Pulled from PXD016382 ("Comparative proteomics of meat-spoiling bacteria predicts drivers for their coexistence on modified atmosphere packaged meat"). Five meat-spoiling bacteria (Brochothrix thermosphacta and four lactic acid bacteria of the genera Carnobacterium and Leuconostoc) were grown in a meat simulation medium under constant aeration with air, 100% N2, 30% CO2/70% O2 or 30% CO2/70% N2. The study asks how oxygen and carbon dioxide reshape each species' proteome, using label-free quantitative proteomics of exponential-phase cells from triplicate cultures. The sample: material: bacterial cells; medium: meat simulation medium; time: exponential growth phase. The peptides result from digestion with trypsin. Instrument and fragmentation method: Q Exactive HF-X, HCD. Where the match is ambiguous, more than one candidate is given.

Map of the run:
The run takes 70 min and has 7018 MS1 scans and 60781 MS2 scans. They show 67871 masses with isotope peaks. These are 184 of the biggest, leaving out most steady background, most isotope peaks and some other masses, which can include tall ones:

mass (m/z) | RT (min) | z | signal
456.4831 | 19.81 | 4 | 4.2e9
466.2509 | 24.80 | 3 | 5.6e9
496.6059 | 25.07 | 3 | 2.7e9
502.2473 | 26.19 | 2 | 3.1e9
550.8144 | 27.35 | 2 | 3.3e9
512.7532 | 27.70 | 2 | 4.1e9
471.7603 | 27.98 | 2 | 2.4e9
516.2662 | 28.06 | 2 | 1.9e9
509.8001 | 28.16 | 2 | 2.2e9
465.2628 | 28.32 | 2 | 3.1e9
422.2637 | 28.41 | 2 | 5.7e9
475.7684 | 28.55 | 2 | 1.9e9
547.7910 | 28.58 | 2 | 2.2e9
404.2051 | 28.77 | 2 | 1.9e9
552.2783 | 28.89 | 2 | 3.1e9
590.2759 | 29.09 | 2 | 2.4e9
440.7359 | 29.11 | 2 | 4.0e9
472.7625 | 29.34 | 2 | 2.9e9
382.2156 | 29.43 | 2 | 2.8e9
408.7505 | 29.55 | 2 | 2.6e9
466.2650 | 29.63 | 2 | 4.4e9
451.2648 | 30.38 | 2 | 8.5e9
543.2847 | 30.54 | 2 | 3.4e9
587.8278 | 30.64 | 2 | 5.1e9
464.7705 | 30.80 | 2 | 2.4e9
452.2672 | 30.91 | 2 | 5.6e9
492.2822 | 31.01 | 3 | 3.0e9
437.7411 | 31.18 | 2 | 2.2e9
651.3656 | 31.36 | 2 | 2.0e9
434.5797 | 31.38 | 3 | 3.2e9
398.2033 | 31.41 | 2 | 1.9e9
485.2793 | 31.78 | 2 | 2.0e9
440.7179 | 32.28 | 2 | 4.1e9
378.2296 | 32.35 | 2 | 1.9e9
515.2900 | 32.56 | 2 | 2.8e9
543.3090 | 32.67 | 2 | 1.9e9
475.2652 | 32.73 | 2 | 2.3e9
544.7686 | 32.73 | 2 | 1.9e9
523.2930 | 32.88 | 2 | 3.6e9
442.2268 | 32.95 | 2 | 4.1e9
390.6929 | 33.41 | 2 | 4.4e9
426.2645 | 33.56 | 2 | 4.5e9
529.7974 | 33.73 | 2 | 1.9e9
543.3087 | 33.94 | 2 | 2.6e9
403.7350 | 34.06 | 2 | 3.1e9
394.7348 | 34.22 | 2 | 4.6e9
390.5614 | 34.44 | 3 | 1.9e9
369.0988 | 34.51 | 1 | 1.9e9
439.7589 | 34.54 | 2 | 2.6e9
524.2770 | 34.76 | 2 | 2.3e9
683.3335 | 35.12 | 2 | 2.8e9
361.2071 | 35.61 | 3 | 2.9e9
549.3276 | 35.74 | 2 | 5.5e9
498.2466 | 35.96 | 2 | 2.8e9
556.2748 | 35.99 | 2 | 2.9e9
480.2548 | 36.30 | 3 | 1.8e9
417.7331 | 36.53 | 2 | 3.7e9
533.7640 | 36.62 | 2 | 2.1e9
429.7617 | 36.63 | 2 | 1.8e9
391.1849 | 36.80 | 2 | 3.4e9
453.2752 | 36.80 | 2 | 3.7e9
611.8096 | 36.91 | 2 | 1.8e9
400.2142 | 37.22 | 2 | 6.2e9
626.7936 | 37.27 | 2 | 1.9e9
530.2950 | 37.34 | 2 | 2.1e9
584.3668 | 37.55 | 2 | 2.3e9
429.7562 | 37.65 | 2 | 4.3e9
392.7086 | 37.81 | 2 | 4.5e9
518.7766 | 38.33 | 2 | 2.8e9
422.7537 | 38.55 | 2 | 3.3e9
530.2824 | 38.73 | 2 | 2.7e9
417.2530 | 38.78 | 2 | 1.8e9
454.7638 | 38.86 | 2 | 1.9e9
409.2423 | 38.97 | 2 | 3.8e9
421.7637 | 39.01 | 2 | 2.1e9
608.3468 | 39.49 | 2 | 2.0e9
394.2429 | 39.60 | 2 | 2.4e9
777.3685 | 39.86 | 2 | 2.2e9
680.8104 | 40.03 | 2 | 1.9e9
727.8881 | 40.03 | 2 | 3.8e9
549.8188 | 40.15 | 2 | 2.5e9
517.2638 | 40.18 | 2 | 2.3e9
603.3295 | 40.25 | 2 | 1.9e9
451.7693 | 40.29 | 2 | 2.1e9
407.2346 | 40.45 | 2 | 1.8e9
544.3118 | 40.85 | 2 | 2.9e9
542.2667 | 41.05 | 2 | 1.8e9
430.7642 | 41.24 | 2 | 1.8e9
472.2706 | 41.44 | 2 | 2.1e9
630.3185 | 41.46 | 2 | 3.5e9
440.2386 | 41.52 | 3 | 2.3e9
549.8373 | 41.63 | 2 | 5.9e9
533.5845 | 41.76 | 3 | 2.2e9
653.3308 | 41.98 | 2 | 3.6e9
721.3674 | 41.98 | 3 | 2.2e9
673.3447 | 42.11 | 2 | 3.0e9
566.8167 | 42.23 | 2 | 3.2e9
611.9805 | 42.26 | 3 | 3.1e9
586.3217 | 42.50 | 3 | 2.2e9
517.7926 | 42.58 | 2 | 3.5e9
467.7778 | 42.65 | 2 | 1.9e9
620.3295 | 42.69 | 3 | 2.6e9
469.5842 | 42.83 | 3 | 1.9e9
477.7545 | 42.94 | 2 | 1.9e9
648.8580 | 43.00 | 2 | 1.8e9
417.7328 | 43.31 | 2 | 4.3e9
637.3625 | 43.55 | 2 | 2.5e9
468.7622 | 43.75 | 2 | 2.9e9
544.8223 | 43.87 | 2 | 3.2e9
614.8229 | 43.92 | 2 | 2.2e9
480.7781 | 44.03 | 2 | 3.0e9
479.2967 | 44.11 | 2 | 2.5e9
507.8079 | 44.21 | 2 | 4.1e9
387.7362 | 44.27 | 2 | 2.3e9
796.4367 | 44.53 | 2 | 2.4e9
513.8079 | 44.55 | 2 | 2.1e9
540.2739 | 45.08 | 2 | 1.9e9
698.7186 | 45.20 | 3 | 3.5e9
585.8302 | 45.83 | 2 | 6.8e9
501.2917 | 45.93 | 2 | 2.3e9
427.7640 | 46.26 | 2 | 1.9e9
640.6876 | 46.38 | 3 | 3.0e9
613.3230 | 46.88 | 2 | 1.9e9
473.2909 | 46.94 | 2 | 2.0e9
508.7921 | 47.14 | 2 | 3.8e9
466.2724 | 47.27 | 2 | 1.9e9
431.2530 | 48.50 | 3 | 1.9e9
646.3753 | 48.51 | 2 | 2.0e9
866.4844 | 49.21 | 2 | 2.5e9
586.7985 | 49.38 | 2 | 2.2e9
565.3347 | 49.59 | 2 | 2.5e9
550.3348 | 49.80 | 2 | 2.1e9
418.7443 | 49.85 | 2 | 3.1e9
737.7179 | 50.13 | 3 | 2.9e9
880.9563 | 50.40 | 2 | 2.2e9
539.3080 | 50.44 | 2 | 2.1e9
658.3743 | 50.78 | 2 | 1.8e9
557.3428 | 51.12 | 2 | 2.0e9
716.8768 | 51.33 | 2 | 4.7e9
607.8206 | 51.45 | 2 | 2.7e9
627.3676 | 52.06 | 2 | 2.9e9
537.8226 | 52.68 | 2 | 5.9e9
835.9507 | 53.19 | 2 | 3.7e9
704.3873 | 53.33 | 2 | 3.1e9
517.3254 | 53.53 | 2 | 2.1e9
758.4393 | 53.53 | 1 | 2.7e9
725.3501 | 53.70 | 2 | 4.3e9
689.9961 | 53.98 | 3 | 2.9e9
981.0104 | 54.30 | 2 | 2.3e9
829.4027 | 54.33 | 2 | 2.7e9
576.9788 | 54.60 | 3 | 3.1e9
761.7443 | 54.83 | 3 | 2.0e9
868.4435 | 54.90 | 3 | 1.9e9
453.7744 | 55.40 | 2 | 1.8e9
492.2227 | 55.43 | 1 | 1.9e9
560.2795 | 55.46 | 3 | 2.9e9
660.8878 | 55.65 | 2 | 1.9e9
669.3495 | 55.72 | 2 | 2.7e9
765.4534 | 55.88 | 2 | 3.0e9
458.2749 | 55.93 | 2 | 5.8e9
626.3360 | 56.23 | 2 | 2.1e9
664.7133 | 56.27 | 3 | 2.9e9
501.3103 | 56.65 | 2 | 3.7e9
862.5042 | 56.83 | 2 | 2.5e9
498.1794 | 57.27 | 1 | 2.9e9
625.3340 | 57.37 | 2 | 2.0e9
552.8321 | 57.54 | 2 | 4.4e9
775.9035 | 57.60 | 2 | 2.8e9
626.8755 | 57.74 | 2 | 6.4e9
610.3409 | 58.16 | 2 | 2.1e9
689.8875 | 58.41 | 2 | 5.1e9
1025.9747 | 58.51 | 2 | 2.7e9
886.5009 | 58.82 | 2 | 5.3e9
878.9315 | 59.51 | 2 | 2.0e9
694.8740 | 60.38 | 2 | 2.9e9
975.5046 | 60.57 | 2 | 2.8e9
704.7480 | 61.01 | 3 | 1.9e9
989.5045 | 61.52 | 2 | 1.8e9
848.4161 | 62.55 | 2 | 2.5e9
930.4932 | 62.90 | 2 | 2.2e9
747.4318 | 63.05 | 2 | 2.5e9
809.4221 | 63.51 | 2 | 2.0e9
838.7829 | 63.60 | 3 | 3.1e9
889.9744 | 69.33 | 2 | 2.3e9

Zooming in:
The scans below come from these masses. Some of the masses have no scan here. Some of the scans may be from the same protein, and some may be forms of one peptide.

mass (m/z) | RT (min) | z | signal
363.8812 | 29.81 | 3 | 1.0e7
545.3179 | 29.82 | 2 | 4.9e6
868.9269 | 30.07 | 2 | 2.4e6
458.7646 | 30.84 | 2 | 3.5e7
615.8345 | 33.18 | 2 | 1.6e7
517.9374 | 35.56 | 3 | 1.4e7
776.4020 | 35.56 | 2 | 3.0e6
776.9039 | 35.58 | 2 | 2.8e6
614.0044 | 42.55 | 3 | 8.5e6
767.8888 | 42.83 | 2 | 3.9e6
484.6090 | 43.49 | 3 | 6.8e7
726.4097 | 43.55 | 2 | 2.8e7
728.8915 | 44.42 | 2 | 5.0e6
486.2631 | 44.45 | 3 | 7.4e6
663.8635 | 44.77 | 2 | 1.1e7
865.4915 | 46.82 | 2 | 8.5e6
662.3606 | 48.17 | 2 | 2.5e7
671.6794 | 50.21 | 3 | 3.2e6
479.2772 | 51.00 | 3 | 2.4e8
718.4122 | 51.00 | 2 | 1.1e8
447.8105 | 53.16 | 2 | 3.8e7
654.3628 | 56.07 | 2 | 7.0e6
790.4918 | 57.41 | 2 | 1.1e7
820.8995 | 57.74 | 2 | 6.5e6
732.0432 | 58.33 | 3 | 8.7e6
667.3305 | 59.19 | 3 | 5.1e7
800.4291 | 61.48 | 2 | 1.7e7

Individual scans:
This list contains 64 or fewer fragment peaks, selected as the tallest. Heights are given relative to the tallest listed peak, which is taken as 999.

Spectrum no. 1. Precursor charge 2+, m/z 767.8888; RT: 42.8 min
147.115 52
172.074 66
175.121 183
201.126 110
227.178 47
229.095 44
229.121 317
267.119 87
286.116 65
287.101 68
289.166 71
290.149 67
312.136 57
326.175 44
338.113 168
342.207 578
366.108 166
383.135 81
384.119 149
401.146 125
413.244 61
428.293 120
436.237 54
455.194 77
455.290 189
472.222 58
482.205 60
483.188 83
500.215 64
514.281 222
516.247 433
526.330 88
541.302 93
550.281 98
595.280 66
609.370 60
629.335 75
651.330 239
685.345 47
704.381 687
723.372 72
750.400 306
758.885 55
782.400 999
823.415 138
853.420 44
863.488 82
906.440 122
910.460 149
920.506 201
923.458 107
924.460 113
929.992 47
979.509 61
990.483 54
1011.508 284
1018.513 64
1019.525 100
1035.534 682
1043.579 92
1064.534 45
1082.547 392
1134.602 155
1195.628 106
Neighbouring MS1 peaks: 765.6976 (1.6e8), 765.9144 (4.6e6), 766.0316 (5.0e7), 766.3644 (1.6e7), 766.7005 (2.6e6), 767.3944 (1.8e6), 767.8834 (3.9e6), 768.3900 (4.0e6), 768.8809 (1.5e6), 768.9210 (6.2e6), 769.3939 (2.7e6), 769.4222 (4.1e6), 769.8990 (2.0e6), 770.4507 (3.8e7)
Assignments: 175.121 [y1 +R], 290.149 [y2 +D], 516.247 [y4 +PE], 629.335 [y5 +I], 823.415 [y7 +GH], 979.509 [y9 +GV], 326.175 [b3 +(pyro)-QIT], 906.440 [b9], 1019.525 [b10 +I], 595.280 [b6-18], 550.281 [b11-17^2], 758.885 [parent-18^2]
Proposed peptide: (pyro)-QITETGVGHIPEDR
ID confidence: 90%
From: ABC transporter ATP-binding protein (KII88_00295, A0AB35FVX3)
Further peaks fit a co-eluting peptide: GGNGDVNGIVTNFNR (2+), giving 229.095 [b3], 286.116 [b4], 289.166 [y2], 401.146 [b5], 436.237 [y3], 500.215 [b6], 651.330 [y5], 750.400 [y6], 863.488 [y7], 920.506 [y8]

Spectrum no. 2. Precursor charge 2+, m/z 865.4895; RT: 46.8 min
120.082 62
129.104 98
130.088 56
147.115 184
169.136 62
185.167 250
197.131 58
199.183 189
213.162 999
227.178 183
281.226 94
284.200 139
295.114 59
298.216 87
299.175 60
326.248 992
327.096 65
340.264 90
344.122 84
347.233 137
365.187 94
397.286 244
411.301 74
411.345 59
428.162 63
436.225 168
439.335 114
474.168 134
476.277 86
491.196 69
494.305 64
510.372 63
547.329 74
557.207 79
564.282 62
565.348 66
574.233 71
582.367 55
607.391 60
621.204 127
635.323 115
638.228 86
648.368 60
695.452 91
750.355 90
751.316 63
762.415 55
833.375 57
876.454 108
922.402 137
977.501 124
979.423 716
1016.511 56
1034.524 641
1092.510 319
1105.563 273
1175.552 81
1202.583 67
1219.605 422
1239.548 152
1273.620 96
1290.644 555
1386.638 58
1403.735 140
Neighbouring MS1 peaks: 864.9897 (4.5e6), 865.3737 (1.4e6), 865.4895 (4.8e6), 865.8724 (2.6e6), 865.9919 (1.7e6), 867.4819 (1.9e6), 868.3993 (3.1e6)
Assignments: 147.115 [y1 +K], 347.233 [y3 +SI], 476.277 [y4 +E], 648.368 [y6 +TA], 762.415 [y7 +N], 876.454 [y8 +N], 977.501 [y9 +T], 1034.524 [y10 +G], 1105.563 [y11 +A], 1219.605 [y12 +N], 1290.644 [y13 +A], 1403.735 [y14 +I], 213.162 [b2 +VL], 326.248 [b3 +L], 439.335 [b4 +I], 510.372 [b5 +A], 695.452 [b7 +NA], 129.104 [y1-18], 130.088 [y1-17], 1016.511 [y10-18], 1202.583 [y12-17], 1273.620 [y13-17], 607.391 [b6-17], 185.167 [a2], 199.183 [int LL-28], 227.178 [int LL], 298.216 [int LIA], 299.175 [int IAN], 340.264 [int LLI], 411.301 [int LLIA]
Proposed peptide: VLLIANAGTNNTAESIK selected as M+1
ID confidence: 99%
From: 4-hydroxy-tetrahydrodipicolinate synthase (dapA, A0ABS7V394)

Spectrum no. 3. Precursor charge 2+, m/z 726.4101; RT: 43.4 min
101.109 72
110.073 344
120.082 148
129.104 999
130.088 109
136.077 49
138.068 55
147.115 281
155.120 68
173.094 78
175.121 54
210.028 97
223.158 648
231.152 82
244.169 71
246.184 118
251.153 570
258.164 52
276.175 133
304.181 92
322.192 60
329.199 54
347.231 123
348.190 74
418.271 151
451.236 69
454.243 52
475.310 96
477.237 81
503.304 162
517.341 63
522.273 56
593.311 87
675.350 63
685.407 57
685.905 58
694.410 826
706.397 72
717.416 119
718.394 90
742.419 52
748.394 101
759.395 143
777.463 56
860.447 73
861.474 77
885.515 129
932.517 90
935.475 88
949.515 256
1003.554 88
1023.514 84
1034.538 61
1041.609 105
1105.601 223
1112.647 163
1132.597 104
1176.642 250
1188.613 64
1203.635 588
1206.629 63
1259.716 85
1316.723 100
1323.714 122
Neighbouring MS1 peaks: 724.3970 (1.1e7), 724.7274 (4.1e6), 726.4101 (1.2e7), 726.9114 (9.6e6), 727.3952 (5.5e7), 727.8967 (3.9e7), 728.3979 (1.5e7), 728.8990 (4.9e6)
Assignments: 147.115 [y1 +K], 246.184 [y2 +V], 347.231 [y3 +T], 418.271 [y4 +A], 517.341 [y5 +V], 777.463 [y7 +M(ox)I], 949.515 [y9 +GD], 1105.601 [y11 +GV], 1176.642 [y12 +A], 1323.714 [y13 +F], 276.175 [b2 +KF], 503.304 [b5 +AGV], 675.350 [b7 +GD], 935.475 [b9 +M(ox)I], 1034.538 [b10 +V], 1206.629 [b12 +AT], 129.104 [y1-18], 130.088 [y1-17], 885.515 [y9-64], 1041.609 [y11-64], 1112.647 [y12-64], 1259.716 [y13-64], 258.164 [b2-18], 329.199 [b3-18], 1188.613 [b12-18], 101.109 [a1], 475.310 [a5], 694.410 [parent-64^2], 120.082 [Imm-F]
Proposed peptide: KFAGVGDM(ox)IVATVK
ID confidence: 99%
From: Large ribosomal subunit protein uL14 (rplN, A0AB35G093)
Further peaks fit a co-eluting peptide: HIAEAAISAIESNK (2+), giving 251.153 [b2], 322.192 [b3], 348.190 [y3], 451.236 [b4], 477.237 [y4], 522.273 [b5], 593.311 [b6], 706.397 [b7], 748.394 [y7], 861.474 [y8], 932.517 [y9], 1003.554 [y10], 1132.597 [y11], 1203.635 [y12], 1316.723 [y13]

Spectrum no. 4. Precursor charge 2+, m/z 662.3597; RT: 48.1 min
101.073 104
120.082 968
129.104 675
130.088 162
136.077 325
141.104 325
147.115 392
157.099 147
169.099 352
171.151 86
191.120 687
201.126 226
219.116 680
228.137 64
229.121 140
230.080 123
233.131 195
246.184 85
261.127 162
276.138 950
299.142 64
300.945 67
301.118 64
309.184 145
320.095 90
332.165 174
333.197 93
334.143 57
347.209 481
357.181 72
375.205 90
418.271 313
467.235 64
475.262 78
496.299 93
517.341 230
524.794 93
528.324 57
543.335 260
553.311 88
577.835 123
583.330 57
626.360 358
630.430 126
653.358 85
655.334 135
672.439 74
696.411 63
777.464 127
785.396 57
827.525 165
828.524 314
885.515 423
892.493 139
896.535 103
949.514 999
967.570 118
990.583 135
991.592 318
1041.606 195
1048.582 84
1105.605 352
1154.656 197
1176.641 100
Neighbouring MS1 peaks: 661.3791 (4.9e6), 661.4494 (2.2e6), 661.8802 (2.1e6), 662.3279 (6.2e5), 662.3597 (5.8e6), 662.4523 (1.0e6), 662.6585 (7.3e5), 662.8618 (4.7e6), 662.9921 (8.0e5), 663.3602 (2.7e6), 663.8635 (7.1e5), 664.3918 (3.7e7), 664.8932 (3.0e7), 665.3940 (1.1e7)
Relative to scan 3, the neutral mass is about 128.10 Da lighter. The peaks in common include that scan's y1, y2, y4, y5, y7, y9, y11 and y12. Shifted by that mass: that scan's b5 to 375.205 (b4 here).
Assignments: 147.115 [y1 +K], 246.184 [y2 +V], 418.271 [y4 +AT], 517.341 [y5 +V], 630.430 [y6 +I], 777.464 [y7 +M(ox)], 892.493 [y8 +D], 949.514 [y9 +G], 475.262 [y9^2], 1048.582 [y10 +V], 524.794 [y10^2], 1105.605 [y11 +G], 553.311 [y11^2], 1176.641 [y12 +A], 219.116 [b2 +FA], 276.138 [b3 +G], 375.205 [b4 +V], 129.104 [y1-18], 130.088 [y1-17], 885.515 [y9-64], 1041.606 [y11-64], 191.120 [a2], 653.358 [parent-18^2], 157.099 [int GV], 201.126 [int TV], 228.137 [int AGV], 320.095 [int GDM(ox)], 120.082 [Imm-F]
Proposed peptide: FAGVGDM(ox)IVATVK
ID confidence: 99%
From: Large ribosomal subunit protein uL14 (rplN, A0AB35G093)

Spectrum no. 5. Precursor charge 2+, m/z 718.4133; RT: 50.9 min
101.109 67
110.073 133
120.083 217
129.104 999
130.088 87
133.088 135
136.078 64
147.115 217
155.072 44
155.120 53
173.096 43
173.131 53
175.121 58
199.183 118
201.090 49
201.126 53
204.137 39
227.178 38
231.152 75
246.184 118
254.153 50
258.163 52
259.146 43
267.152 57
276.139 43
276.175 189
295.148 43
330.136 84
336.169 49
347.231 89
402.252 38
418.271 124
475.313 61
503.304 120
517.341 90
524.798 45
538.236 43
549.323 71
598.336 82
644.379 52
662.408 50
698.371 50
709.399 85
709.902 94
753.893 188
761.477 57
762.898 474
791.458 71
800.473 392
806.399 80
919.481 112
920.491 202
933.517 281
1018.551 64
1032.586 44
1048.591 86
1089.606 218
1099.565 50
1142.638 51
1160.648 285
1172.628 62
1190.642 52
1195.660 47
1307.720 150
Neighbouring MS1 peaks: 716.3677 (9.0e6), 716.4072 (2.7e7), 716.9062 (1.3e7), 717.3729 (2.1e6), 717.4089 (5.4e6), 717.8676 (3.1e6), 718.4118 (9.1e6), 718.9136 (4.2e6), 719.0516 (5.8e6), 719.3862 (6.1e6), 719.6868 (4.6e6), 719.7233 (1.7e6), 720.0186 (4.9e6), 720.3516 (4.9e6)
Relative to scan 3, the neutral mass is about 15.99 Da lighter. Recurring here: scan 3's b2, b5, y1, y2, y3, y4 and y5. Shifted by that mass: scan 3's b9 to 919.481, b10 to 1018.551, b12 to 1190.642, y9 to 933.517, y11 to 1089.606.
Assignments: 147.115 [y1 +K], 246.184 [y2 +V], 347.231 [y3 +T], 418.271 [y4 +A], 517.341 [y5 +V], 933.517 [y9], 1032.586 [y10 +V], 1089.606 [y11 +G], 1160.648 [y12 +A], 1307.720 [y13 +F], 276.175 [b2 +KF], 503.304 [b5 +AGV], 806.399 [b8 +GDM], 919.481 [b9 +I], 1018.551 [b10 +V], 1190.642 [b12 +AT], 129.104 [y1-18], 130.088 [y1-17], 1142.638 [y12-18], 258.163 [b2-18], 259.146 [b2-17], 1172.628 [b12-18], 101.109 [a1], 709.902 [parent-17^2], 173.096 [int AT], 173.131 [int TV-28], 201.126 [int TV], 276.139 [int FAG], 120.083 [Imm-F]
Proposed peptide: KFAGVGDMIVATVK
ID confidence: 99%
From: Large ribosomal subunit protein uL14 (rplN, A0AB35G093)

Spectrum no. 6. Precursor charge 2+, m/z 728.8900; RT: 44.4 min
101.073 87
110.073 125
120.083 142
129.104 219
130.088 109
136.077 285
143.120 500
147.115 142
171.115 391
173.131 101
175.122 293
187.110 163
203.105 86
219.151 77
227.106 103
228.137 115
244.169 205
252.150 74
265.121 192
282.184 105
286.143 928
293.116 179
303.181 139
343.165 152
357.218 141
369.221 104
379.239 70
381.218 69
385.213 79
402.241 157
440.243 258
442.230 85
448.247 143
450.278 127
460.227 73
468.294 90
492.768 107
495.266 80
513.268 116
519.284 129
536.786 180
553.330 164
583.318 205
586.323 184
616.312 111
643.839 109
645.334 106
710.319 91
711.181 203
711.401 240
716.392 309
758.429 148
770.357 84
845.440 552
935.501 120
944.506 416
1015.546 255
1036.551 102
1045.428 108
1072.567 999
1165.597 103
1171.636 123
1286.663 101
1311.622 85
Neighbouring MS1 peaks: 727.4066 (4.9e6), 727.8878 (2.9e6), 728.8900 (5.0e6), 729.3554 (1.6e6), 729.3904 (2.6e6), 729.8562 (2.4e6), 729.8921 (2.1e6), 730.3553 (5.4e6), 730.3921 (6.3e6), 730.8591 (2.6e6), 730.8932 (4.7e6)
Assignments: 175.122 [y1 +R], 303.181 [y2 +Q], 440.243 [y3 +H], 553.330 [y4 +I], 716.392 [y5 +Y], 845.440 [y6 +E], 944.506 [y7 +V], 1015.546 [y8 +A], 1072.567 [y9 +G], 536.786 [y9^2], 1171.636 [y10 +V], 586.323 [y10^2], 1286.663 [y11 +D], 643.839 [y11^2], 171.115 [b2 +GL], 286.143 [b3 +D], 385.213 [b4 +V], 442.230 [b5 +G], 495.266 [b6-18], 143.120 [a2], 357.218 [a4], 228.137 [int VGA], 265.121 [int EY-28], 293.116 [int EY], 343.165 [int DVGA], 101.073 [Imm-Q], 110.073 [Imm-H], 136.077 [Imm-Y]
Proposed peptide: GLDVGAVEYIHQR
ID confidence: 99%
From: ABC transporter ATP-binding protein (KII88_00295, A0AB35FVX3)

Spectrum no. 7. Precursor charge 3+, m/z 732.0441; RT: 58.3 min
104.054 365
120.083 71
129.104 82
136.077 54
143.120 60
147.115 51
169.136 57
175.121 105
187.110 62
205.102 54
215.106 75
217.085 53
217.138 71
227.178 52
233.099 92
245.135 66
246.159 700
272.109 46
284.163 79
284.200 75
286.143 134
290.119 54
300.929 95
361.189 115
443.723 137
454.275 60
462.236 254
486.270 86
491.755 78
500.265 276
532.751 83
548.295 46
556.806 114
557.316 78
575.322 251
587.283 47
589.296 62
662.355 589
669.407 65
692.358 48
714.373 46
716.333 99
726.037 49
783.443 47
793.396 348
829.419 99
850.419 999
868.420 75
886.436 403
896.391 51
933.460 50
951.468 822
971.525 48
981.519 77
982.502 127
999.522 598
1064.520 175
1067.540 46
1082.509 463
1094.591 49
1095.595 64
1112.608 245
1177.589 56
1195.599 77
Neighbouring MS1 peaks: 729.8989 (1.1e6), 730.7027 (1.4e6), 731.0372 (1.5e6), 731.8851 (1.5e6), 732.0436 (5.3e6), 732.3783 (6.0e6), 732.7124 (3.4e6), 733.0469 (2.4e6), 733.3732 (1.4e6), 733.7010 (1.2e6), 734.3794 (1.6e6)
Assignments: 175.121 [y1 +R], 246.159 [y2 +A], 361.189 [y3 +D], 462.236 [y4 +T], 575.322 [y5 +L], 662.355 [y6 +S], 793.396 [y7 +M], 850.419 [y8 +G], 951.468 [y9 +T], 1082.509 [y10 +M], 1195.599 [y11 +L], 217.085 [b2 +DT], 587.283 [b5 +NKQ], 716.333 [b6 +E], 829.419 [b7 +L], 886.436 [b8 +G], 443.723 [b8^2], 999.522 [b9 +L], 500.265 [b9^2], 1112.608 [b10 +L], 556.806 [b10^2], 557.316 [y5-18], 933.460 [y9-18], 532.751 [y10-18^2], 1177.589 [y11-18], 589.296 [y11-18^2], 868.420 [b8-18], 981.519 [b9-18], 982.502 [b9-17], 491.755 [b9-17^2], 1094.591 [b10-18], 548.295 [b10-17^2], 692.358 [b13-18^2], 971.525 [a9], 726.037 [parent-18^3], 205.102 [int MT-28], 217.138 [int LM-28], 227.178 [int LL], 233.099 [int MT], 245.135 [int LM], 272.109 [int MTG-18], 284.200 [int LGL], 290.119 [int MTG], 104.054 [Imm-M], 1095.595 [b10-18+i]
Proposed peptide: DTNKQELGLLMTGMSLTDAR
ID confidence: 99%
From: ABC transporter ATP-binding protein (KII88_00295, A0AB35FVX3)

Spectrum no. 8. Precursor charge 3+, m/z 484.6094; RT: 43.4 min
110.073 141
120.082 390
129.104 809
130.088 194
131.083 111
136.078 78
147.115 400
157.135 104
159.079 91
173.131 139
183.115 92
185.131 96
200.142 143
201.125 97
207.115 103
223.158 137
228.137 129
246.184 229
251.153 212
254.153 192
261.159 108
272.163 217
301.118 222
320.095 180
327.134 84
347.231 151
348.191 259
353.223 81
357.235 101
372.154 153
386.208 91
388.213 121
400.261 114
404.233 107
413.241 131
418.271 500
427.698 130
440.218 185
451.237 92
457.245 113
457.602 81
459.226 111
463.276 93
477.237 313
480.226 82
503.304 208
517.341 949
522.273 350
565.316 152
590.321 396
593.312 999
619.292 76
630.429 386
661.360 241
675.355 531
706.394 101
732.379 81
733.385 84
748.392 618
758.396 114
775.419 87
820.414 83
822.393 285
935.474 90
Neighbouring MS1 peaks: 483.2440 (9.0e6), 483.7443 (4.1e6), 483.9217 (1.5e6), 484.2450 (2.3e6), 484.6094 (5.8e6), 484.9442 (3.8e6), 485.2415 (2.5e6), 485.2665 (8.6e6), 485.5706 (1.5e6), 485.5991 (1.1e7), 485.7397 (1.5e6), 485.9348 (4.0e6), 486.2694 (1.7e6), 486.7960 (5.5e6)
Same neutral mass as scan 3, in a different charge state and at about the same time. The peaks in common include scan 3's b5, b7, b9, y1, y2, y3, y4 and y5.
Assignments: 147.115 [y1 +K], 246.184 [y2 +V], 347.231 [y3 +T], 418.271 [y4 +A], 517.341 [y5 +V], 630.429 [y6 +I], 404.233 [b4], 503.304 [b5 +V], 675.355 [b7 +GD], 822.393 [b8 +M(ox)], 935.474 [b9 +I], 129.104 [y1-18], 130.088 [y1-17], 400.261 [y4-18], 201.125 [y4-17^2], 758.396 [b8-64], 463.276 [parent-64^3], 228.137 [int AGV], 254.153 [int VAT-18], 272.163 [int VAT], 320.095 [int GDM(ox)], 120.082 [Imm-F]
Proposed peptide: KFAGVGDM(ox)IVATVK
ID confidence: 98%
From: Large ribosomal subunit protein uL14 (rplN, A0AB35G093)
Further peaks fit a co-eluting peptide: HIAEAAISAIESNK (3+), giving 251.153 [b2], 261.159 [y2], 348.191 [y3], 451.237 [b4], 477.237 [y4], 522.273 [b5], 590.321 [y5], 593.312 [b6], 661.360 [y6], 706.394 [b7], 748.392 [y7]

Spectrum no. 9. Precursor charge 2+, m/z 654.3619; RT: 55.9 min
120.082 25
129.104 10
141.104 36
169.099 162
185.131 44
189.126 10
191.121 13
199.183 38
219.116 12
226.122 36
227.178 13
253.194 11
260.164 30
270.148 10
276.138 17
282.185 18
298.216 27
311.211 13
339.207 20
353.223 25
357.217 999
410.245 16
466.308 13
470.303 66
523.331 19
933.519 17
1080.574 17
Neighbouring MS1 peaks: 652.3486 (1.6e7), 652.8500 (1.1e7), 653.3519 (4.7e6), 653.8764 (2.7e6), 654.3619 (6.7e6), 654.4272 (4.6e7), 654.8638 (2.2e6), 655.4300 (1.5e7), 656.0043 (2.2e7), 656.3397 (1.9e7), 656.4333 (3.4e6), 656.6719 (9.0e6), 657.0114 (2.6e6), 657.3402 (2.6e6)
Compared with scan 4, the neutral mass is about 16.00 Da lighter. The peaks in common include scan 4's b2 and b3. Shifted by that mass: that scan's y9 to 933.519.
Assignments: 933.519 [y9], 219.116 [b2 +FA], 276.138 [b3 +G], 191.121 [a2], 120.082 [Imm-F]
Proposed peptide: FAGVGDMIVATVK
ID confidence: 90%
From: Large ribosomal subunit protein uL14 (rplN, A0AB35G093)

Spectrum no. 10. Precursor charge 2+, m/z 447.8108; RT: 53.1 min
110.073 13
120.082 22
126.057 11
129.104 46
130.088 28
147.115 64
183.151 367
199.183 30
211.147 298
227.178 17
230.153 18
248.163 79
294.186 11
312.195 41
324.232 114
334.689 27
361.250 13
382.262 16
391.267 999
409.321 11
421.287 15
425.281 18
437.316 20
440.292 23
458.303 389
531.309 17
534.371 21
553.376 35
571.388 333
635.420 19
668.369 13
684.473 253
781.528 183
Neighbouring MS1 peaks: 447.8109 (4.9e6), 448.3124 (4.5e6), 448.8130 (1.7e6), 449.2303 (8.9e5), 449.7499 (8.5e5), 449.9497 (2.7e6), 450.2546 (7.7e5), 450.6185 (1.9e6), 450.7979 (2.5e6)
Assignments: 147.115 [y1 +K], 248.163 [y2 +T], 361.250 [y3 +L], 458.303 [y4 +P], 571.388 [y5 +L], 684.473 [y6 +I], 781.528 [y7 +P], 391.267 [y7^2], 211.147 [b2 +LP], 324.232 [b3 +I], 437.316 [b4 +L], 534.371 [b5 +P], 129.104 [y1-18], 130.088 [y1-17], 230.153 [y2-18], 440.292 [y4-18], 553.376 [y5-18], 382.262 [y7-18^2], 183.151 [a2], 409.321 [a4], 199.183 [int IL-28], 227.178 [int IL], 294.186 [int PLT-18], 312.195 [int PLT], 421.287 [int PILP], 425.281 [int LPLT], 635.420 [int PILPLT]
Proposed peptide: LPILPLTK
ID confidence: 99%
From: 4-hydroxy-tetrahydrodipicolinate synthase (dapA, A0ABS7V394)

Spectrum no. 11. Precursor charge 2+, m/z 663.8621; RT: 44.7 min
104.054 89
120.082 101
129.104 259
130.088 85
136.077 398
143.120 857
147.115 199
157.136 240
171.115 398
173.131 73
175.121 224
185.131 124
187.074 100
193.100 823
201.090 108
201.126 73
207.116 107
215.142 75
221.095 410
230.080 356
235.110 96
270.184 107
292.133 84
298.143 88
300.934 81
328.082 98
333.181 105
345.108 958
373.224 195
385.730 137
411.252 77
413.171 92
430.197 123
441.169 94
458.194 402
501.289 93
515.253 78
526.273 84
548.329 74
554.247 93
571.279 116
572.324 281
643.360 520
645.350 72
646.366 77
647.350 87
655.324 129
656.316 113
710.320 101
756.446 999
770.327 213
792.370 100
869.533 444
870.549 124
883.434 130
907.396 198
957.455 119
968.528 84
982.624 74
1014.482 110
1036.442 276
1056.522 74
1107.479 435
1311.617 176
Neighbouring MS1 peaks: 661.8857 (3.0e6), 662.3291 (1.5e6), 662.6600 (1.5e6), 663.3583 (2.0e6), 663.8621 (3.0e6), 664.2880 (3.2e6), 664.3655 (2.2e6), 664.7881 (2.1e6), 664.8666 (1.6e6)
Assignments: 175.121 [y1 +R], 373.224 [y3 +PT], 501.289 [y4 +Q], 572.324 [y5 +A], 643.360 [y6 +A], 756.446 [y7 +I], 869.533 [y8 +I], 982.624 [y9 +L], 230.080 [b2 +DN], 345.108 [b3 +D], 458.194 [b4 +L], 571.279 [b5 +I], 328.082 [b3-17], 441.169 [b4-17], 554.247 [b5-17], 430.197 [a4]
Proposed peptide: DNDLIIAAQPTR
ID confidence: 99%
From: ABC transporter ATP-binding protein (KII88_00295, A0AB35FVX3)

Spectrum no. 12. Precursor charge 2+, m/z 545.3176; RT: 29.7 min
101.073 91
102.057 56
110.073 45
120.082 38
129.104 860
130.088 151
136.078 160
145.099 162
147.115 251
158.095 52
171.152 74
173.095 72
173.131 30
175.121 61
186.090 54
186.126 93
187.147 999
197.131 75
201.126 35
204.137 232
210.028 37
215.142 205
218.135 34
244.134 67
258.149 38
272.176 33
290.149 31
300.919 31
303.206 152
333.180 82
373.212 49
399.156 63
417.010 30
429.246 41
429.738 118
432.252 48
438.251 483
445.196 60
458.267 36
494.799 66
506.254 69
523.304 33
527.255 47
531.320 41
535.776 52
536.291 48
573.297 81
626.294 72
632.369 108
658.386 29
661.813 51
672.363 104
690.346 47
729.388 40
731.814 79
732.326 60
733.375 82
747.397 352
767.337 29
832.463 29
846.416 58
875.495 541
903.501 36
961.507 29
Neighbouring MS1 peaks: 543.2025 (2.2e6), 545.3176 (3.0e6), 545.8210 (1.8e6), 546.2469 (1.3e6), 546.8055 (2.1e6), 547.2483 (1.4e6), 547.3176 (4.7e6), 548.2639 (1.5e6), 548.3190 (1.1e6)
Assignments: 147.115 [y1 +K], 204.137 [y2 +G], 303.206 [y3 +V], 432.252 [y4 +E], 531.320 [y5 +V], 632.369 [y6 +T], 747.397 [y7 +D], 875.495 [y8 +K], 438.251 [y8^2], 215.142 [b2 +TI], 458.267 [b4 +KD], 658.386 [b6 +TV], 129.104 [y1-18], 130.088 [y1-17], 186.126 [y2-18], 729.388 [y7-18], 429.246 [y8-18^2], 429.738 [y8-17^2], 197.131 [b2-18], 187.147 [a2], 173.131 [int TV-28], 201.126 [int TV], 244.134 [int KD], 445.196 [int DTVE], 102.057 [Imm-E]
Proposed peptide: TIKDTVEVGK
ID confidence: 99%
From: ABC transporter ATP-binding protein (KII88_00295, A0AB35FVX3)

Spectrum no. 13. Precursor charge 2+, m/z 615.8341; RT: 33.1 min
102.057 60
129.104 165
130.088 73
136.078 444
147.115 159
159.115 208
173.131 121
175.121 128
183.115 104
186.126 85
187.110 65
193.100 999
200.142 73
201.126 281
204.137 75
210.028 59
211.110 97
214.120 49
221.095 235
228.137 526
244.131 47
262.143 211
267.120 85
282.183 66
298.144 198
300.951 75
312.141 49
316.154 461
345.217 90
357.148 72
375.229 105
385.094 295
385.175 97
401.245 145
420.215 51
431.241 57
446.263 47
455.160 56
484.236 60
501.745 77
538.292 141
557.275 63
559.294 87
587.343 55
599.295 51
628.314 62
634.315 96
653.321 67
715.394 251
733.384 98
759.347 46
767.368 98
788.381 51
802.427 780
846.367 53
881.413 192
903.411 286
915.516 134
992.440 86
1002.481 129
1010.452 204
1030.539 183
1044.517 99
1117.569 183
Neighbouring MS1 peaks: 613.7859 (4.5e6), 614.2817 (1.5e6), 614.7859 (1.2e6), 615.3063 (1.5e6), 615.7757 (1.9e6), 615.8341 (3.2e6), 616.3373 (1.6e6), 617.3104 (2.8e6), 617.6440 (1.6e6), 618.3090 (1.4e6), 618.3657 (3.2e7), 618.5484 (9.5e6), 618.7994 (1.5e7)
Assignments: 175.121 [y1 +R], 431.241 [y3 +QQ], 715.394 [y6 +VGQ], 802.427 [y7 +S], 915.516 [y8 +I], 1030.539 [y9 +D], 1117.569 [y10 +S], 201.126 [b2 +IS], 316.154 [b3 +D], 599.295 [y5-17], 183.115 [b2-18], 298.144 [b3-18], 173.131 [a2], 244.131 [int SVG]
Proposed peptide: ISDISVGQQQR
ID confidence: 99%
From: ABC transporter ATP-binding protein (KII88_00295, A0AB35FVX3)
Further peaks fit a co-eluting peptide: GYENNDYIDK (2+), giving 147.115 [y1], 221.095 [b2], 262.143 [y2], 375.229 [y3], 538.292 [y4], 653.321 [y5], 767.368 [y6], 881.413 [y7], 1010.452 [y8]

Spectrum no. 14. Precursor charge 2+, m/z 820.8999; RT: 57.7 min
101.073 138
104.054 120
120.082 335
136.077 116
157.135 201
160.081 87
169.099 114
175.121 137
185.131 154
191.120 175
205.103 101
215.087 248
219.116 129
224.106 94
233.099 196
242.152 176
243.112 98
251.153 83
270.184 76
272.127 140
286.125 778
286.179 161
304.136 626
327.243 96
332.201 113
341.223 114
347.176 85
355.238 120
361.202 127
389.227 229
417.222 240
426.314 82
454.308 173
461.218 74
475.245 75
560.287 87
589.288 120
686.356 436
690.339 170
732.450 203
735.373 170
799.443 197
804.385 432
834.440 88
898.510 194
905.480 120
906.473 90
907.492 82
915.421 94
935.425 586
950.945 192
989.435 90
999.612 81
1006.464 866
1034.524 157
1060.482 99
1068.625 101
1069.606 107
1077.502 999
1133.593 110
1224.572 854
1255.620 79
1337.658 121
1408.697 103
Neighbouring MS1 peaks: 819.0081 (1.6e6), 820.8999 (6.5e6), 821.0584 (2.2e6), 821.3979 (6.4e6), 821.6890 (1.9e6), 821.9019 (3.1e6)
Assignments: 175.121 [y1 +R], 361.202 [y2 +W], 475.245 [y3 +N], 589.288 [y4 +N], 690.339 [y5 +T], 804.385 [y6 +N], 935.425 [y7 +M], 1006.464 [y8 +A], 1077.502 [y9 +A], 1224.572 [y10 +F], 1337.658 [y11 +L], 1408.697 [y12 +A], 233.099 [b2 +MT], 304.136 [b3 +A], 417.222 [b4 +L], 989.435 [y8-17], 1060.482 [y9-17], 215.087 [b2-18], 286.125 [b3-18], 205.103 [a2], 389.227 [a4], 157.135 [int AL-28], 185.131 [int AL], 286.179 [int TAL], 332.201 [int ALF], 104.054 [Imm-M], 120.082 [Imm-F]
Proposed peptide: MTALFAAMNTNNWR
ID confidence: 99%
From: 4-hydroxy-tetrahydrodipicolinate synthase (dapA, A0ABS7V394)
Further peaks fit a co-eluting peptide: AFQNVASFDDTMVEAVSDETRK (3+), giving 219.116 [b2], 347.176 [b3], 461.218 [b4], 560.287 [b5], 735.373 [y6], 834.440 [y7], 905.480 [y8], 1034.524 [y9], 1133.593 [y10]

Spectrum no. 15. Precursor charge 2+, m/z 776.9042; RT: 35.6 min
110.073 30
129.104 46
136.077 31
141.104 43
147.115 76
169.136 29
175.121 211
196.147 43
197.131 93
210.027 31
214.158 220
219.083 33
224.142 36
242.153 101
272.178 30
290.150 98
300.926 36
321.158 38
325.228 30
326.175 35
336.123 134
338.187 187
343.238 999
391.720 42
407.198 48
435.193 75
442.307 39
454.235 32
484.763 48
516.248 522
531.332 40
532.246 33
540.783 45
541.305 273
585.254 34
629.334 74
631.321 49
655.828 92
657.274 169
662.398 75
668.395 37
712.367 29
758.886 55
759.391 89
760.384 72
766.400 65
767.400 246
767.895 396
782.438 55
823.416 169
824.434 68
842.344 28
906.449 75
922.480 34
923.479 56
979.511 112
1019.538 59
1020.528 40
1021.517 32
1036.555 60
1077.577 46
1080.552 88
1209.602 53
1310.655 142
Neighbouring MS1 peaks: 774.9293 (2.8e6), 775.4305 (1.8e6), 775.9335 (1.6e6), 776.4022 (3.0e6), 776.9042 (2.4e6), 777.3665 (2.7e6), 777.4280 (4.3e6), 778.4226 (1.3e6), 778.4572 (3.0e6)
Assignments: 175.121 [y1 +R], 290.150 [y2 +D], 516.248 [y4 +PE], 629.334 [y5 +I], 766.400 [y6 +H], 823.416 [y7 +G], 922.480 [y8 +V], 979.511 [y9 +G], 1080.552 [y10 +T], 540.783 [y10^2], 1209.602 [y11 +E], 1310.655 [y12 +T], 655.828 [y12^2], 712.367 [y13^2 +I], 242.153 [b2 +QI], 1036.555 [b10], 224.142 [b2-18], 326.175 [b3-17], 454.235 [b4-18], 906.449 [b9-17], 1019.538 [b10-17], 214.158 [a2], 767.400 [parent-18^2], 767.895 [parent-17^2], 110.073 [Imm-H], 923.479 [y8+i]
Proposed peptide: QITETGVGHIPEDR selected as M+1
ID confidence: 99%
From: ABC transporter ATP-binding protein (KII88_00295, A0AB35FVX3)

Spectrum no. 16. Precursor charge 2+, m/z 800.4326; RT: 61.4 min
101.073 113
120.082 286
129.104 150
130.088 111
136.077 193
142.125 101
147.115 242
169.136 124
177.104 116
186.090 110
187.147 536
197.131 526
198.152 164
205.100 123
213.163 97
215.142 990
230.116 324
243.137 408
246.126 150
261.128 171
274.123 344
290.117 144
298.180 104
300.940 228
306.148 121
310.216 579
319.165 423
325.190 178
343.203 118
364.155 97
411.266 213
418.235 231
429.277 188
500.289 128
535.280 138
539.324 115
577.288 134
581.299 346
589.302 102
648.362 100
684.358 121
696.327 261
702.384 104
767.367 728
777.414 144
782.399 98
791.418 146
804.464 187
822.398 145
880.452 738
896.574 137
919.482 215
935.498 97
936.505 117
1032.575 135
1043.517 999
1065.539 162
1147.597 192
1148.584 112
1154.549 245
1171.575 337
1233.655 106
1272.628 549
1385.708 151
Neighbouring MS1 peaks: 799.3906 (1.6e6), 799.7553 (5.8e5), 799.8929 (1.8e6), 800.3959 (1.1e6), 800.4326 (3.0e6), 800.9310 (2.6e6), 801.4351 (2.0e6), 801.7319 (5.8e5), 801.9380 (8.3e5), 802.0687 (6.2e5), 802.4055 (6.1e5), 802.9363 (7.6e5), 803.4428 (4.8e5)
Assignments: 147.115 [y1 +K], 319.165 [y3 +GD], 418.235 [y4 +V], 581.299 [y5 +Y], 696.327 [y6 +D], 767.367 [y7 +A], 880.452 [y8 +I], 1043.517 [y9 +Y], 1171.575 [y10 +Q], 1272.628 [y11 +T], 1385.708 [y12 +L], 215.142 [b2 +LT], 429.277 [b4 +LT], 129.104 [y1-18], 130.088 [y1-17], 1154.549 [y10-17], 577.288 [y10-18^2], 684.358 [y12-18^2], 197.131 [b2-18], 310.216 [b3-18], 411.266 [b4-18], 539.324 [b5-18], 702.384 [b6-18], 187.147 [a2], 791.418 [parent-18^2], 230.116 [int TQ], 325.190 [int LTQ-18], 343.203 [int LTQ], 101.073 [Imm-Q], 136.077 [Imm-Y]
Proposed peptide: LTLTQYIADYVGDK
ID confidence: 90%
From: 4-hydroxy-tetrahydrodipicolinate synthase (dapA, A0ABS7V394)

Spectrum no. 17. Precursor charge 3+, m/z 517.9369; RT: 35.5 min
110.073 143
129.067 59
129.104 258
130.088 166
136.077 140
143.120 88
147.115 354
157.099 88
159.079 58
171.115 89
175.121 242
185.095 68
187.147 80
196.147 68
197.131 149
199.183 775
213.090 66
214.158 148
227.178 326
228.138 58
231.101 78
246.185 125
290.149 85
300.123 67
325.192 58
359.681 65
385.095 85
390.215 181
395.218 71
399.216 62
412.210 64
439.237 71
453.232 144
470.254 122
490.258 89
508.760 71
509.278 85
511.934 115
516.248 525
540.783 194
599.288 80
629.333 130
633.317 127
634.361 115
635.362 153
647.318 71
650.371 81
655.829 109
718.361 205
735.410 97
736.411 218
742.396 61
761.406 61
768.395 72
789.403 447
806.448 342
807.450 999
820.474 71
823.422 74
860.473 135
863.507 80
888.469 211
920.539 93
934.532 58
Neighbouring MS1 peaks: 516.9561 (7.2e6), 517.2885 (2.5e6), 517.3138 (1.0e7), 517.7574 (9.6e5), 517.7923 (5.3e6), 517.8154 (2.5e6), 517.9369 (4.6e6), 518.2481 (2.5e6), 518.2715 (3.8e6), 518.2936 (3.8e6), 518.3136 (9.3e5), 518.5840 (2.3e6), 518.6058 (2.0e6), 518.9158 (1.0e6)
Relative to scan 1, the neutral mass is about 17.03 Da heavier. The peaks in common include scan 1's y1, y2, y4, y5 and y7.
Assignments: 175.121 [y1 +R], 290.149 [y2 +D], 516.248 [y4 +PE], 629.333 [y5 +I], 823.422 [y7 +GH], 412.210 [y7^2], 490.258 [y9^2 +GV], 540.783 [y10^2 +T], 655.829 [y12^2 +TE], 647.318 [y12-17^2], 325.192 [b3-18], 768.395 [b8-18], 453.232 [b9-18^2], 214.158 [a2], 511.934 [parent-18^3], 110.073 [Imm-H]
Proposed peptide: QITETGVGHIPEDR
ID confidence: 99%
From: ABC transporter ATP-binding protein (KII88_00295, A0AB35FVX3)

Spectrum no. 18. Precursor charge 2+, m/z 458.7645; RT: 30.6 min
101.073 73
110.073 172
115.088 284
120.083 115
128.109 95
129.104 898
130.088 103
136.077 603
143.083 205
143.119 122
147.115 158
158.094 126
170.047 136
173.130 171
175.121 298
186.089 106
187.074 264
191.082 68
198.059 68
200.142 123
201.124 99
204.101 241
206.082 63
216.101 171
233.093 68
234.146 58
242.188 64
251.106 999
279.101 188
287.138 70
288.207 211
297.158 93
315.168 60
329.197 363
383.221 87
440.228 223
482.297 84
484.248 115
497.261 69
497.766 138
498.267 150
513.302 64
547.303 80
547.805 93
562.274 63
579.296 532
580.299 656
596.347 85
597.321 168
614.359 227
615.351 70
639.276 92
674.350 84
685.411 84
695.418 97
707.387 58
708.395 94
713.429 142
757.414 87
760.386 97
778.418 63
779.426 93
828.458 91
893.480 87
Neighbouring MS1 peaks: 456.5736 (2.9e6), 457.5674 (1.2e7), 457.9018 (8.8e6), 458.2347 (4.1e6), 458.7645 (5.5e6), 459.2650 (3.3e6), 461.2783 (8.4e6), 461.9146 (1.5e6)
Assignments: 204.101 [y2 +NA], 143.083 [b2 +AA], 614.359 [b6], 713.429 [b7 +V], 186.089 [y2-18], 187.074 [y2-17], 757.414 [y7-17], 828.458 [y8-17], 596.347 [b6-18], 695.418 [b7-18], 115.088 [a2]
Proposed peptide: AALKETVNA
ID confidence: 98%
From: ABC transporter ATP-binding protein (KII88_00295, A0AB35FVX3)
Further peaks fit a co-eluting peptide: KNSATIYDVAHR (3+), giving 175.121 [y1], 383.221 [y3], 597.321 [y5], 615.351 [b6], 760.386 [y6], 778.418 [b7]

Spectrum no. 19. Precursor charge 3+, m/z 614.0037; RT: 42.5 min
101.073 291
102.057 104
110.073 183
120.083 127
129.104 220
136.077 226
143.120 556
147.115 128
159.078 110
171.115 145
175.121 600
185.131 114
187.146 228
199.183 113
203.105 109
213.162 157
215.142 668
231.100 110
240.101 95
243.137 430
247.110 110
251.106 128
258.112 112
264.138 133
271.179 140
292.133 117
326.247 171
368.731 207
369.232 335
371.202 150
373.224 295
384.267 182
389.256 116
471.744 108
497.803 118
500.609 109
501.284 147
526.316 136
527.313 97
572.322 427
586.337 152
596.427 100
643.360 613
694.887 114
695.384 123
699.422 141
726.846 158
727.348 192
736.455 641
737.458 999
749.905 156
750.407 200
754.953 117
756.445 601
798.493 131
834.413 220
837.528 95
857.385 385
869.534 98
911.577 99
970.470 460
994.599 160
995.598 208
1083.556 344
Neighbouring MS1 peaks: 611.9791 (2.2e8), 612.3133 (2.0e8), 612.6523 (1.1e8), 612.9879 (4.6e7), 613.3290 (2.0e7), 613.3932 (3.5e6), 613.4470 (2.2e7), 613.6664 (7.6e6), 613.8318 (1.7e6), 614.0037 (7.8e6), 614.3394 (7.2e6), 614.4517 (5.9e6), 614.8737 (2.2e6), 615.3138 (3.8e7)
Assignments: 175.121 [y1 +R], 373.224 [y3 +PT], 501.284 [y4 +Q], 572.322 [y5 +A], 643.360 [y6 +A], 756.445 [y7 +I], 869.534 [y8 +I], 243.137 [b2 +EL], 857.385 [b7], 970.470 [b8 +L], 1083.556 [b9 +I], 102.057 [a1], 215.142 [a2], 101.073 [Imm-Q]
Proposed peptide: ELNRDNDLIIAAQPTR selected as M+1
ID confidence: 99%
From: ABC transporter ATP-binding protein (KII88_00295, A0AB35FVX3)

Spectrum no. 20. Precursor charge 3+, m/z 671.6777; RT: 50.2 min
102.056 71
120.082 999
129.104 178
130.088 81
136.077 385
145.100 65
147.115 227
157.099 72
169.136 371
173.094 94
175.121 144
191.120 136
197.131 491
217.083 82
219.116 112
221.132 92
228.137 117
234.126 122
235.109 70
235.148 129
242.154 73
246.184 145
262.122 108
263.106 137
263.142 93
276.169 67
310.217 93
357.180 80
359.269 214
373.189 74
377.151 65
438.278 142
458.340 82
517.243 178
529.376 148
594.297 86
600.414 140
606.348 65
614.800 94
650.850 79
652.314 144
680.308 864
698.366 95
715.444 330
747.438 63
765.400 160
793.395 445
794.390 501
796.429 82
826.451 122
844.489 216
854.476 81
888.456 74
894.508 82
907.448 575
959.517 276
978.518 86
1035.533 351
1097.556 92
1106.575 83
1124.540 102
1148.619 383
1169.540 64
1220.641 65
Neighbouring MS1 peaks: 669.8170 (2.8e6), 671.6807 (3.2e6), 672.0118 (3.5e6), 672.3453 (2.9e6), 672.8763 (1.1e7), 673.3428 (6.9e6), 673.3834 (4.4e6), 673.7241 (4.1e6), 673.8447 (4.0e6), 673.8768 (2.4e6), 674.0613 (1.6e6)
Assignments: 147.115 [y1 +K], 246.184 [y2 +V], 359.269 [y3 +I], 458.340 [y4 +V], 529.376 [y5 +A], 600.414 [y6 +A], 715.444 [y7 +N(deam)], 844.489 [y8 +E], 959.517 [y9 +D], 1220.641 [y11 +NF], 373.189 [b3 +RTD], 517.243 [b5 +GS], 680.308 [b6 +Y], 793.395 [b7 +I], 1169.540 [b10 +NFD], 129.104 [y1-18], 130.088 [y1-17], 652.314 [a6], 765.400 [a7], 217.083 [int TD], 228.137 [int IN], 234.126 [int NF-28], 235.109 [int FD-28], 242.154 [int AAV], 262.122 [int NF], 263.106 [int FD], 357.180 [int N(deam)AAV], 377.151 [int NFD], 102.056 [Imm-E], 120.082 [Imm-F], 136.077 [Imm-Y]
Proposed peptide: RTDGSYINFDEN(deam)AAVIVK
ID confidence: 99%
From: Large ribosomal subunit protein uL14 (rplN, A0AB35G093)

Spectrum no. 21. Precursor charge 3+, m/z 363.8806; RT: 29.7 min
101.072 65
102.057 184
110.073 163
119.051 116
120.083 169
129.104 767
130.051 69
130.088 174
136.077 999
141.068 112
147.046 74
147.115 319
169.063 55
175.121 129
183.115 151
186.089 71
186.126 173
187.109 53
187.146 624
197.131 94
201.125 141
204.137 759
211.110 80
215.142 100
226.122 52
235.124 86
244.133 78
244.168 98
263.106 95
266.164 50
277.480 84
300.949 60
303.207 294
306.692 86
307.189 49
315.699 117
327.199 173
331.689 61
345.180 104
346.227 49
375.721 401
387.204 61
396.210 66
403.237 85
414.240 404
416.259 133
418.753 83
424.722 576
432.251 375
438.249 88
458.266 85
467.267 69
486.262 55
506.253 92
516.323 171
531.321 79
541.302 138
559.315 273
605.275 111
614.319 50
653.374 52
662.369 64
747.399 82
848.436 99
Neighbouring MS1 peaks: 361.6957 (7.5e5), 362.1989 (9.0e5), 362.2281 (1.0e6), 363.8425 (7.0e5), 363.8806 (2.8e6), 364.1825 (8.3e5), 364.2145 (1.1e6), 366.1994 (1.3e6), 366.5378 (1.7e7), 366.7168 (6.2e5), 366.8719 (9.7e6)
Same neutral mass as scan 12, in a different charge state and at about the same time. Shared peaks include scan 12's b4, y1, y2, y3, y4, y5, y7 and y8^2.
Assignments: 147.115 [y1 +K], 204.137 [y2 +G], 303.207 [y3 +V], 432.251 [y4 +E], 531.321 [y5 +V], 266.164 [y5^2], 747.399 [y7 +DT], 438.249 [y8^2 +K], 215.142 [b2 +TI], 458.266 [b4 +KD], 559.315 [b5 +T], 129.104 [y1-18], 130.088 [y1-17], 186.126 [y2-18], 187.109 [y2-17], 414.240 [y4-18], 197.131 [b2-18], 541.302 [b5-18], 187.146 [a2], 345.180 [int KDT], 102.057 [Imm-E]
Proposed peptide: TIKDTVEVGK
ID confidence: 99%
From: ABC transporter ATP-binding protein (KII88_00295, A0AB35FVX3)

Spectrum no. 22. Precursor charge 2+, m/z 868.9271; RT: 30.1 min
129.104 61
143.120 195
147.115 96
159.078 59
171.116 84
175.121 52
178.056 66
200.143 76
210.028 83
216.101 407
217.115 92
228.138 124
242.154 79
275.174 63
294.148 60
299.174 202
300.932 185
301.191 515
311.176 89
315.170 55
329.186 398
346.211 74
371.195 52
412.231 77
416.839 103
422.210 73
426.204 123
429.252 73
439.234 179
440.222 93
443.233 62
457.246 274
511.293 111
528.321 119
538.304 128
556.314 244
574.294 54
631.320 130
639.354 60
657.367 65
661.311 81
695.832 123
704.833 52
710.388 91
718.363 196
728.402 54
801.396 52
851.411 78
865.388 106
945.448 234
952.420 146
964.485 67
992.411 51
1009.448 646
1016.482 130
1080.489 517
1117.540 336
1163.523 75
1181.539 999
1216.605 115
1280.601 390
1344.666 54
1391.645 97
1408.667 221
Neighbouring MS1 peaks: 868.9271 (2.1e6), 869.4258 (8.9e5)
Assignments: 147.115 [y1 +K], 275.174 [y2 +Q], 574.294 [y5 +GNQ], 631.320 [y6 +G], 718.363 [y7 +S], 865.388 [y8 +M(ox)], 952.420 [y9 +S], 1009.448 [y10 +G], 1080.489 [y11 +A], 1181.539 [y12 +T], 1280.601 [y13 +V], 1408.667 [y14 +Q], 704.833 [y14^2], 159.078 [b2 +SA], 216.101 [b3 +G], 329.186 [b4 +I], 457.246 [b5 +Q], 556.314 [b6 +V], 657.367 [b7 +T], 728.402 [b8 +A], 129.104 [y1-18], 801.396 [y8-64], 945.448 [y10-64], 992.411 [y10-17], 1016.482 [y11-64], 1117.540 [y12-64], 1163.523 [y12-18], 1216.605 [y13-64], 1344.666 [y14-64], 1391.645 [y14-17], 695.832 [y14-18^2], 311.176 [b4-18], 439.234 [b5-18], 440.222 [b5-17], 538.304 [b6-18], 639.354 [b7-18], 710.388 [b8-18], 301.191 [a4], 429.252 [a5], 528.321 [a6], 143.120 [int GI-28], 171.116 [int GI], 200.143 [int QV-28], 228.138 [int QV], 242.154 [int IQ], 299.174 [int GIQ]
Proposed peptide: SAGIQVTAGSM(ox)SGGNQQK
ID confidence: 99%
From: ABC transporter ATP-binding protein (KII88_00295, A0AB35FVX3)

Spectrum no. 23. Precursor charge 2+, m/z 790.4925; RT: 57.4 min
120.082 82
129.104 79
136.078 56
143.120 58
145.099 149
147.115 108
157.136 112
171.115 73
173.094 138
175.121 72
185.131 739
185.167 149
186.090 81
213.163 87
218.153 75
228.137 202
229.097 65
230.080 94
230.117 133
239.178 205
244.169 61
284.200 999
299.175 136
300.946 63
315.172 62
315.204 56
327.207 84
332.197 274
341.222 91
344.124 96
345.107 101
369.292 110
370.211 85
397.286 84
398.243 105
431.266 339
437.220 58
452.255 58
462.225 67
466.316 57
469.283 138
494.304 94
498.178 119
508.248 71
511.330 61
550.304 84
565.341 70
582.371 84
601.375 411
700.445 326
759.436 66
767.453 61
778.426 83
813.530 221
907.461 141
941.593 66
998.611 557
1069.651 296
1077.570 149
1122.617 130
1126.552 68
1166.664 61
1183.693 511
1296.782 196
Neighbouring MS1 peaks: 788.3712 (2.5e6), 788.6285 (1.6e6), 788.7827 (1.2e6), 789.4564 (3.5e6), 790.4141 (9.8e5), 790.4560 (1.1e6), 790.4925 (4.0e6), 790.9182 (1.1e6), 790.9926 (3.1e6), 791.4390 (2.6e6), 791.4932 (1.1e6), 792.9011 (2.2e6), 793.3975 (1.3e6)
Assignments: 147.115 [y1 +K], 218.153 [y2 +A], 332.197 [y3 +N], 431.266 [y4 +V], 601.375 [y6 +GI], 700.445 [y7 +V], 813.530 [y8 +I], 941.593 [y9 +Q], 998.611 [y10 +G], 1069.651 [y11 +A], 1183.693 [y12 +N], 1296.782 [y13 +I], 185.131 [b2 +IA], 284.200 [b3 +V], 397.286 [b4 +I], 511.330 [b5 +N], 582.371 [b6 +A], 767.453 [b8 +GQ], 129.104 [y1-18], 315.172 [y3-17], 1166.664 [y12-17], 494.304 [b5-17], 565.341 [b6-17], 157.136 [a2], 369.292 [a4], 143.120 [int AV-28], 171.115 [int AV], 185.167 [int VI-28], 186.090 [int NA], 213.163 [int VI], 228.137 [int IN], 299.175 [int INA], 327.207 [int VIN], 341.222 [int QIV], 370.211 [int AGQI], 398.243 [int AVIN]
Proposed peptide: IAVINAGQIVGIVNAK
ID confidence: 99%
From: ABC transporter ATP-binding protein (KII88_00295, A0AB35FVX3)

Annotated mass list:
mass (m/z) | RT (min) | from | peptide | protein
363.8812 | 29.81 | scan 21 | TIKDTVEVGK | ABC transporter ATP-binding protein (A0AB35FVX3)
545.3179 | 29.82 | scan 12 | TIKDTVEVGK | ABC transporter ATP-binding protein (A0AB35FVX3)
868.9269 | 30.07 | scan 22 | SAGIQVTAGSM(ox)SGGNQQK | ABC transporter ATP-binding protein (A0AB35FVX3)
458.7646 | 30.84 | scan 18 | AALKETVNA | ABC transporter ATP-binding protein (A0AB35FVX3)
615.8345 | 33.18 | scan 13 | ISDISVGQQQR | ABC transporter ATP-binding protein (A0AB35FVX3)
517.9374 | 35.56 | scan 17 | QITETGVGHIPEDR | ABC transporter ATP-binding protein (A0AB35FVX3)
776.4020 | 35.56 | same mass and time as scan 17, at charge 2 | QITETGVGHIPEDR | ABC transporter ATP-binding protein (A0AB35FVX3)
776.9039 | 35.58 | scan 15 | QITETGVGHIPEDR selected as M+1 | ABC transporter ATP-binding protein (A0AB35FVX3)
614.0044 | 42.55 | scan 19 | ELNRDNDLIIAAQPTR selected as M+1 | ABC transporter ATP-binding protein (A0AB35FVX3)
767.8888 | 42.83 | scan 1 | (pyro)-QITETGVGHIPEDR | ABC transporter ATP-binding protein (A0AB35FVX3)
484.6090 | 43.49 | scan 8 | KFAGVGDM(ox)IVATVK | rplN
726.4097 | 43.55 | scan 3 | KFAGVGDM(ox)IVATVK | rplN
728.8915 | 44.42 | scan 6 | GLDVGAVEYIHQR | ABC transporter ATP-binding protein (A0AB35FVX3)
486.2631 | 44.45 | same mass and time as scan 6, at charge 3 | GLDVGAVEYIHQR | ABC transporter ATP-binding protein (A0AB35FVX3)
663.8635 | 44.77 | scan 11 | DNDLIIAAQPTR | ABC transporter ATP-binding protein (A0AB35FVX3)
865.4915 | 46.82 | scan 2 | VLLIANAGTNNTAESIK selected as M+1 | dapA
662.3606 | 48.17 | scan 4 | FAGVGDM(ox)IVATVK | rplN
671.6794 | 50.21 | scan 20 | RTDGSYINFDEN(deam)AAVIVK | rplN
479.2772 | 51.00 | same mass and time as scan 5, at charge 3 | KFAGVGDMIVATVK | rplN
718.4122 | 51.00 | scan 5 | KFAGVGDMIVATVK | rplN
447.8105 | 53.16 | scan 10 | LPILPLTK | dapA
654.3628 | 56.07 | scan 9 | FAGVGDMIVATVK | rplN
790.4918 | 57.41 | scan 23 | IAVINAGQIVGIVNAK | ABC transporter ATP-binding protein (A0AB35FVX3)
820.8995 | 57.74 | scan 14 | MTALFAAMNTNNWR | dapA
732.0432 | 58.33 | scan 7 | DTNKQELGLLMTGMSLTDAR | ABC transporter ATP-binding protein (A0AB35FVX3)
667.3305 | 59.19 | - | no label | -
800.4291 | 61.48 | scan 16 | LTLTQYIADYVGDK | dapA

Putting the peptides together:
- Scans 1, 6, 7, 11, 12, 13, 15, 17, 18, 19, 21, 22 and 23: 10 peptides of ABC transporter ATP-binding protein (KII88_00295, A0AB35FVX3). These scans cover residues 141-151, 248-257, 331-344, 395-412, 418-446 and 474-518 of its 518 residues.
- Scans 2, 10, 14 and 16: 4 peptides of 4-hydroxy-tetrahydrodipicolinate synthase (dapA, A0ABS7V394). These scans cover residues 59-89, 217-230 and 271-278 of its 292 residues.
- Scans 3, 4, 5, 8, 9 and 20: 3 peptides of Large ribosomal subunit protein uL14 (rplN, A0AB35G093). These scans cover residues 31-44 and 71-88 of its 122 residues.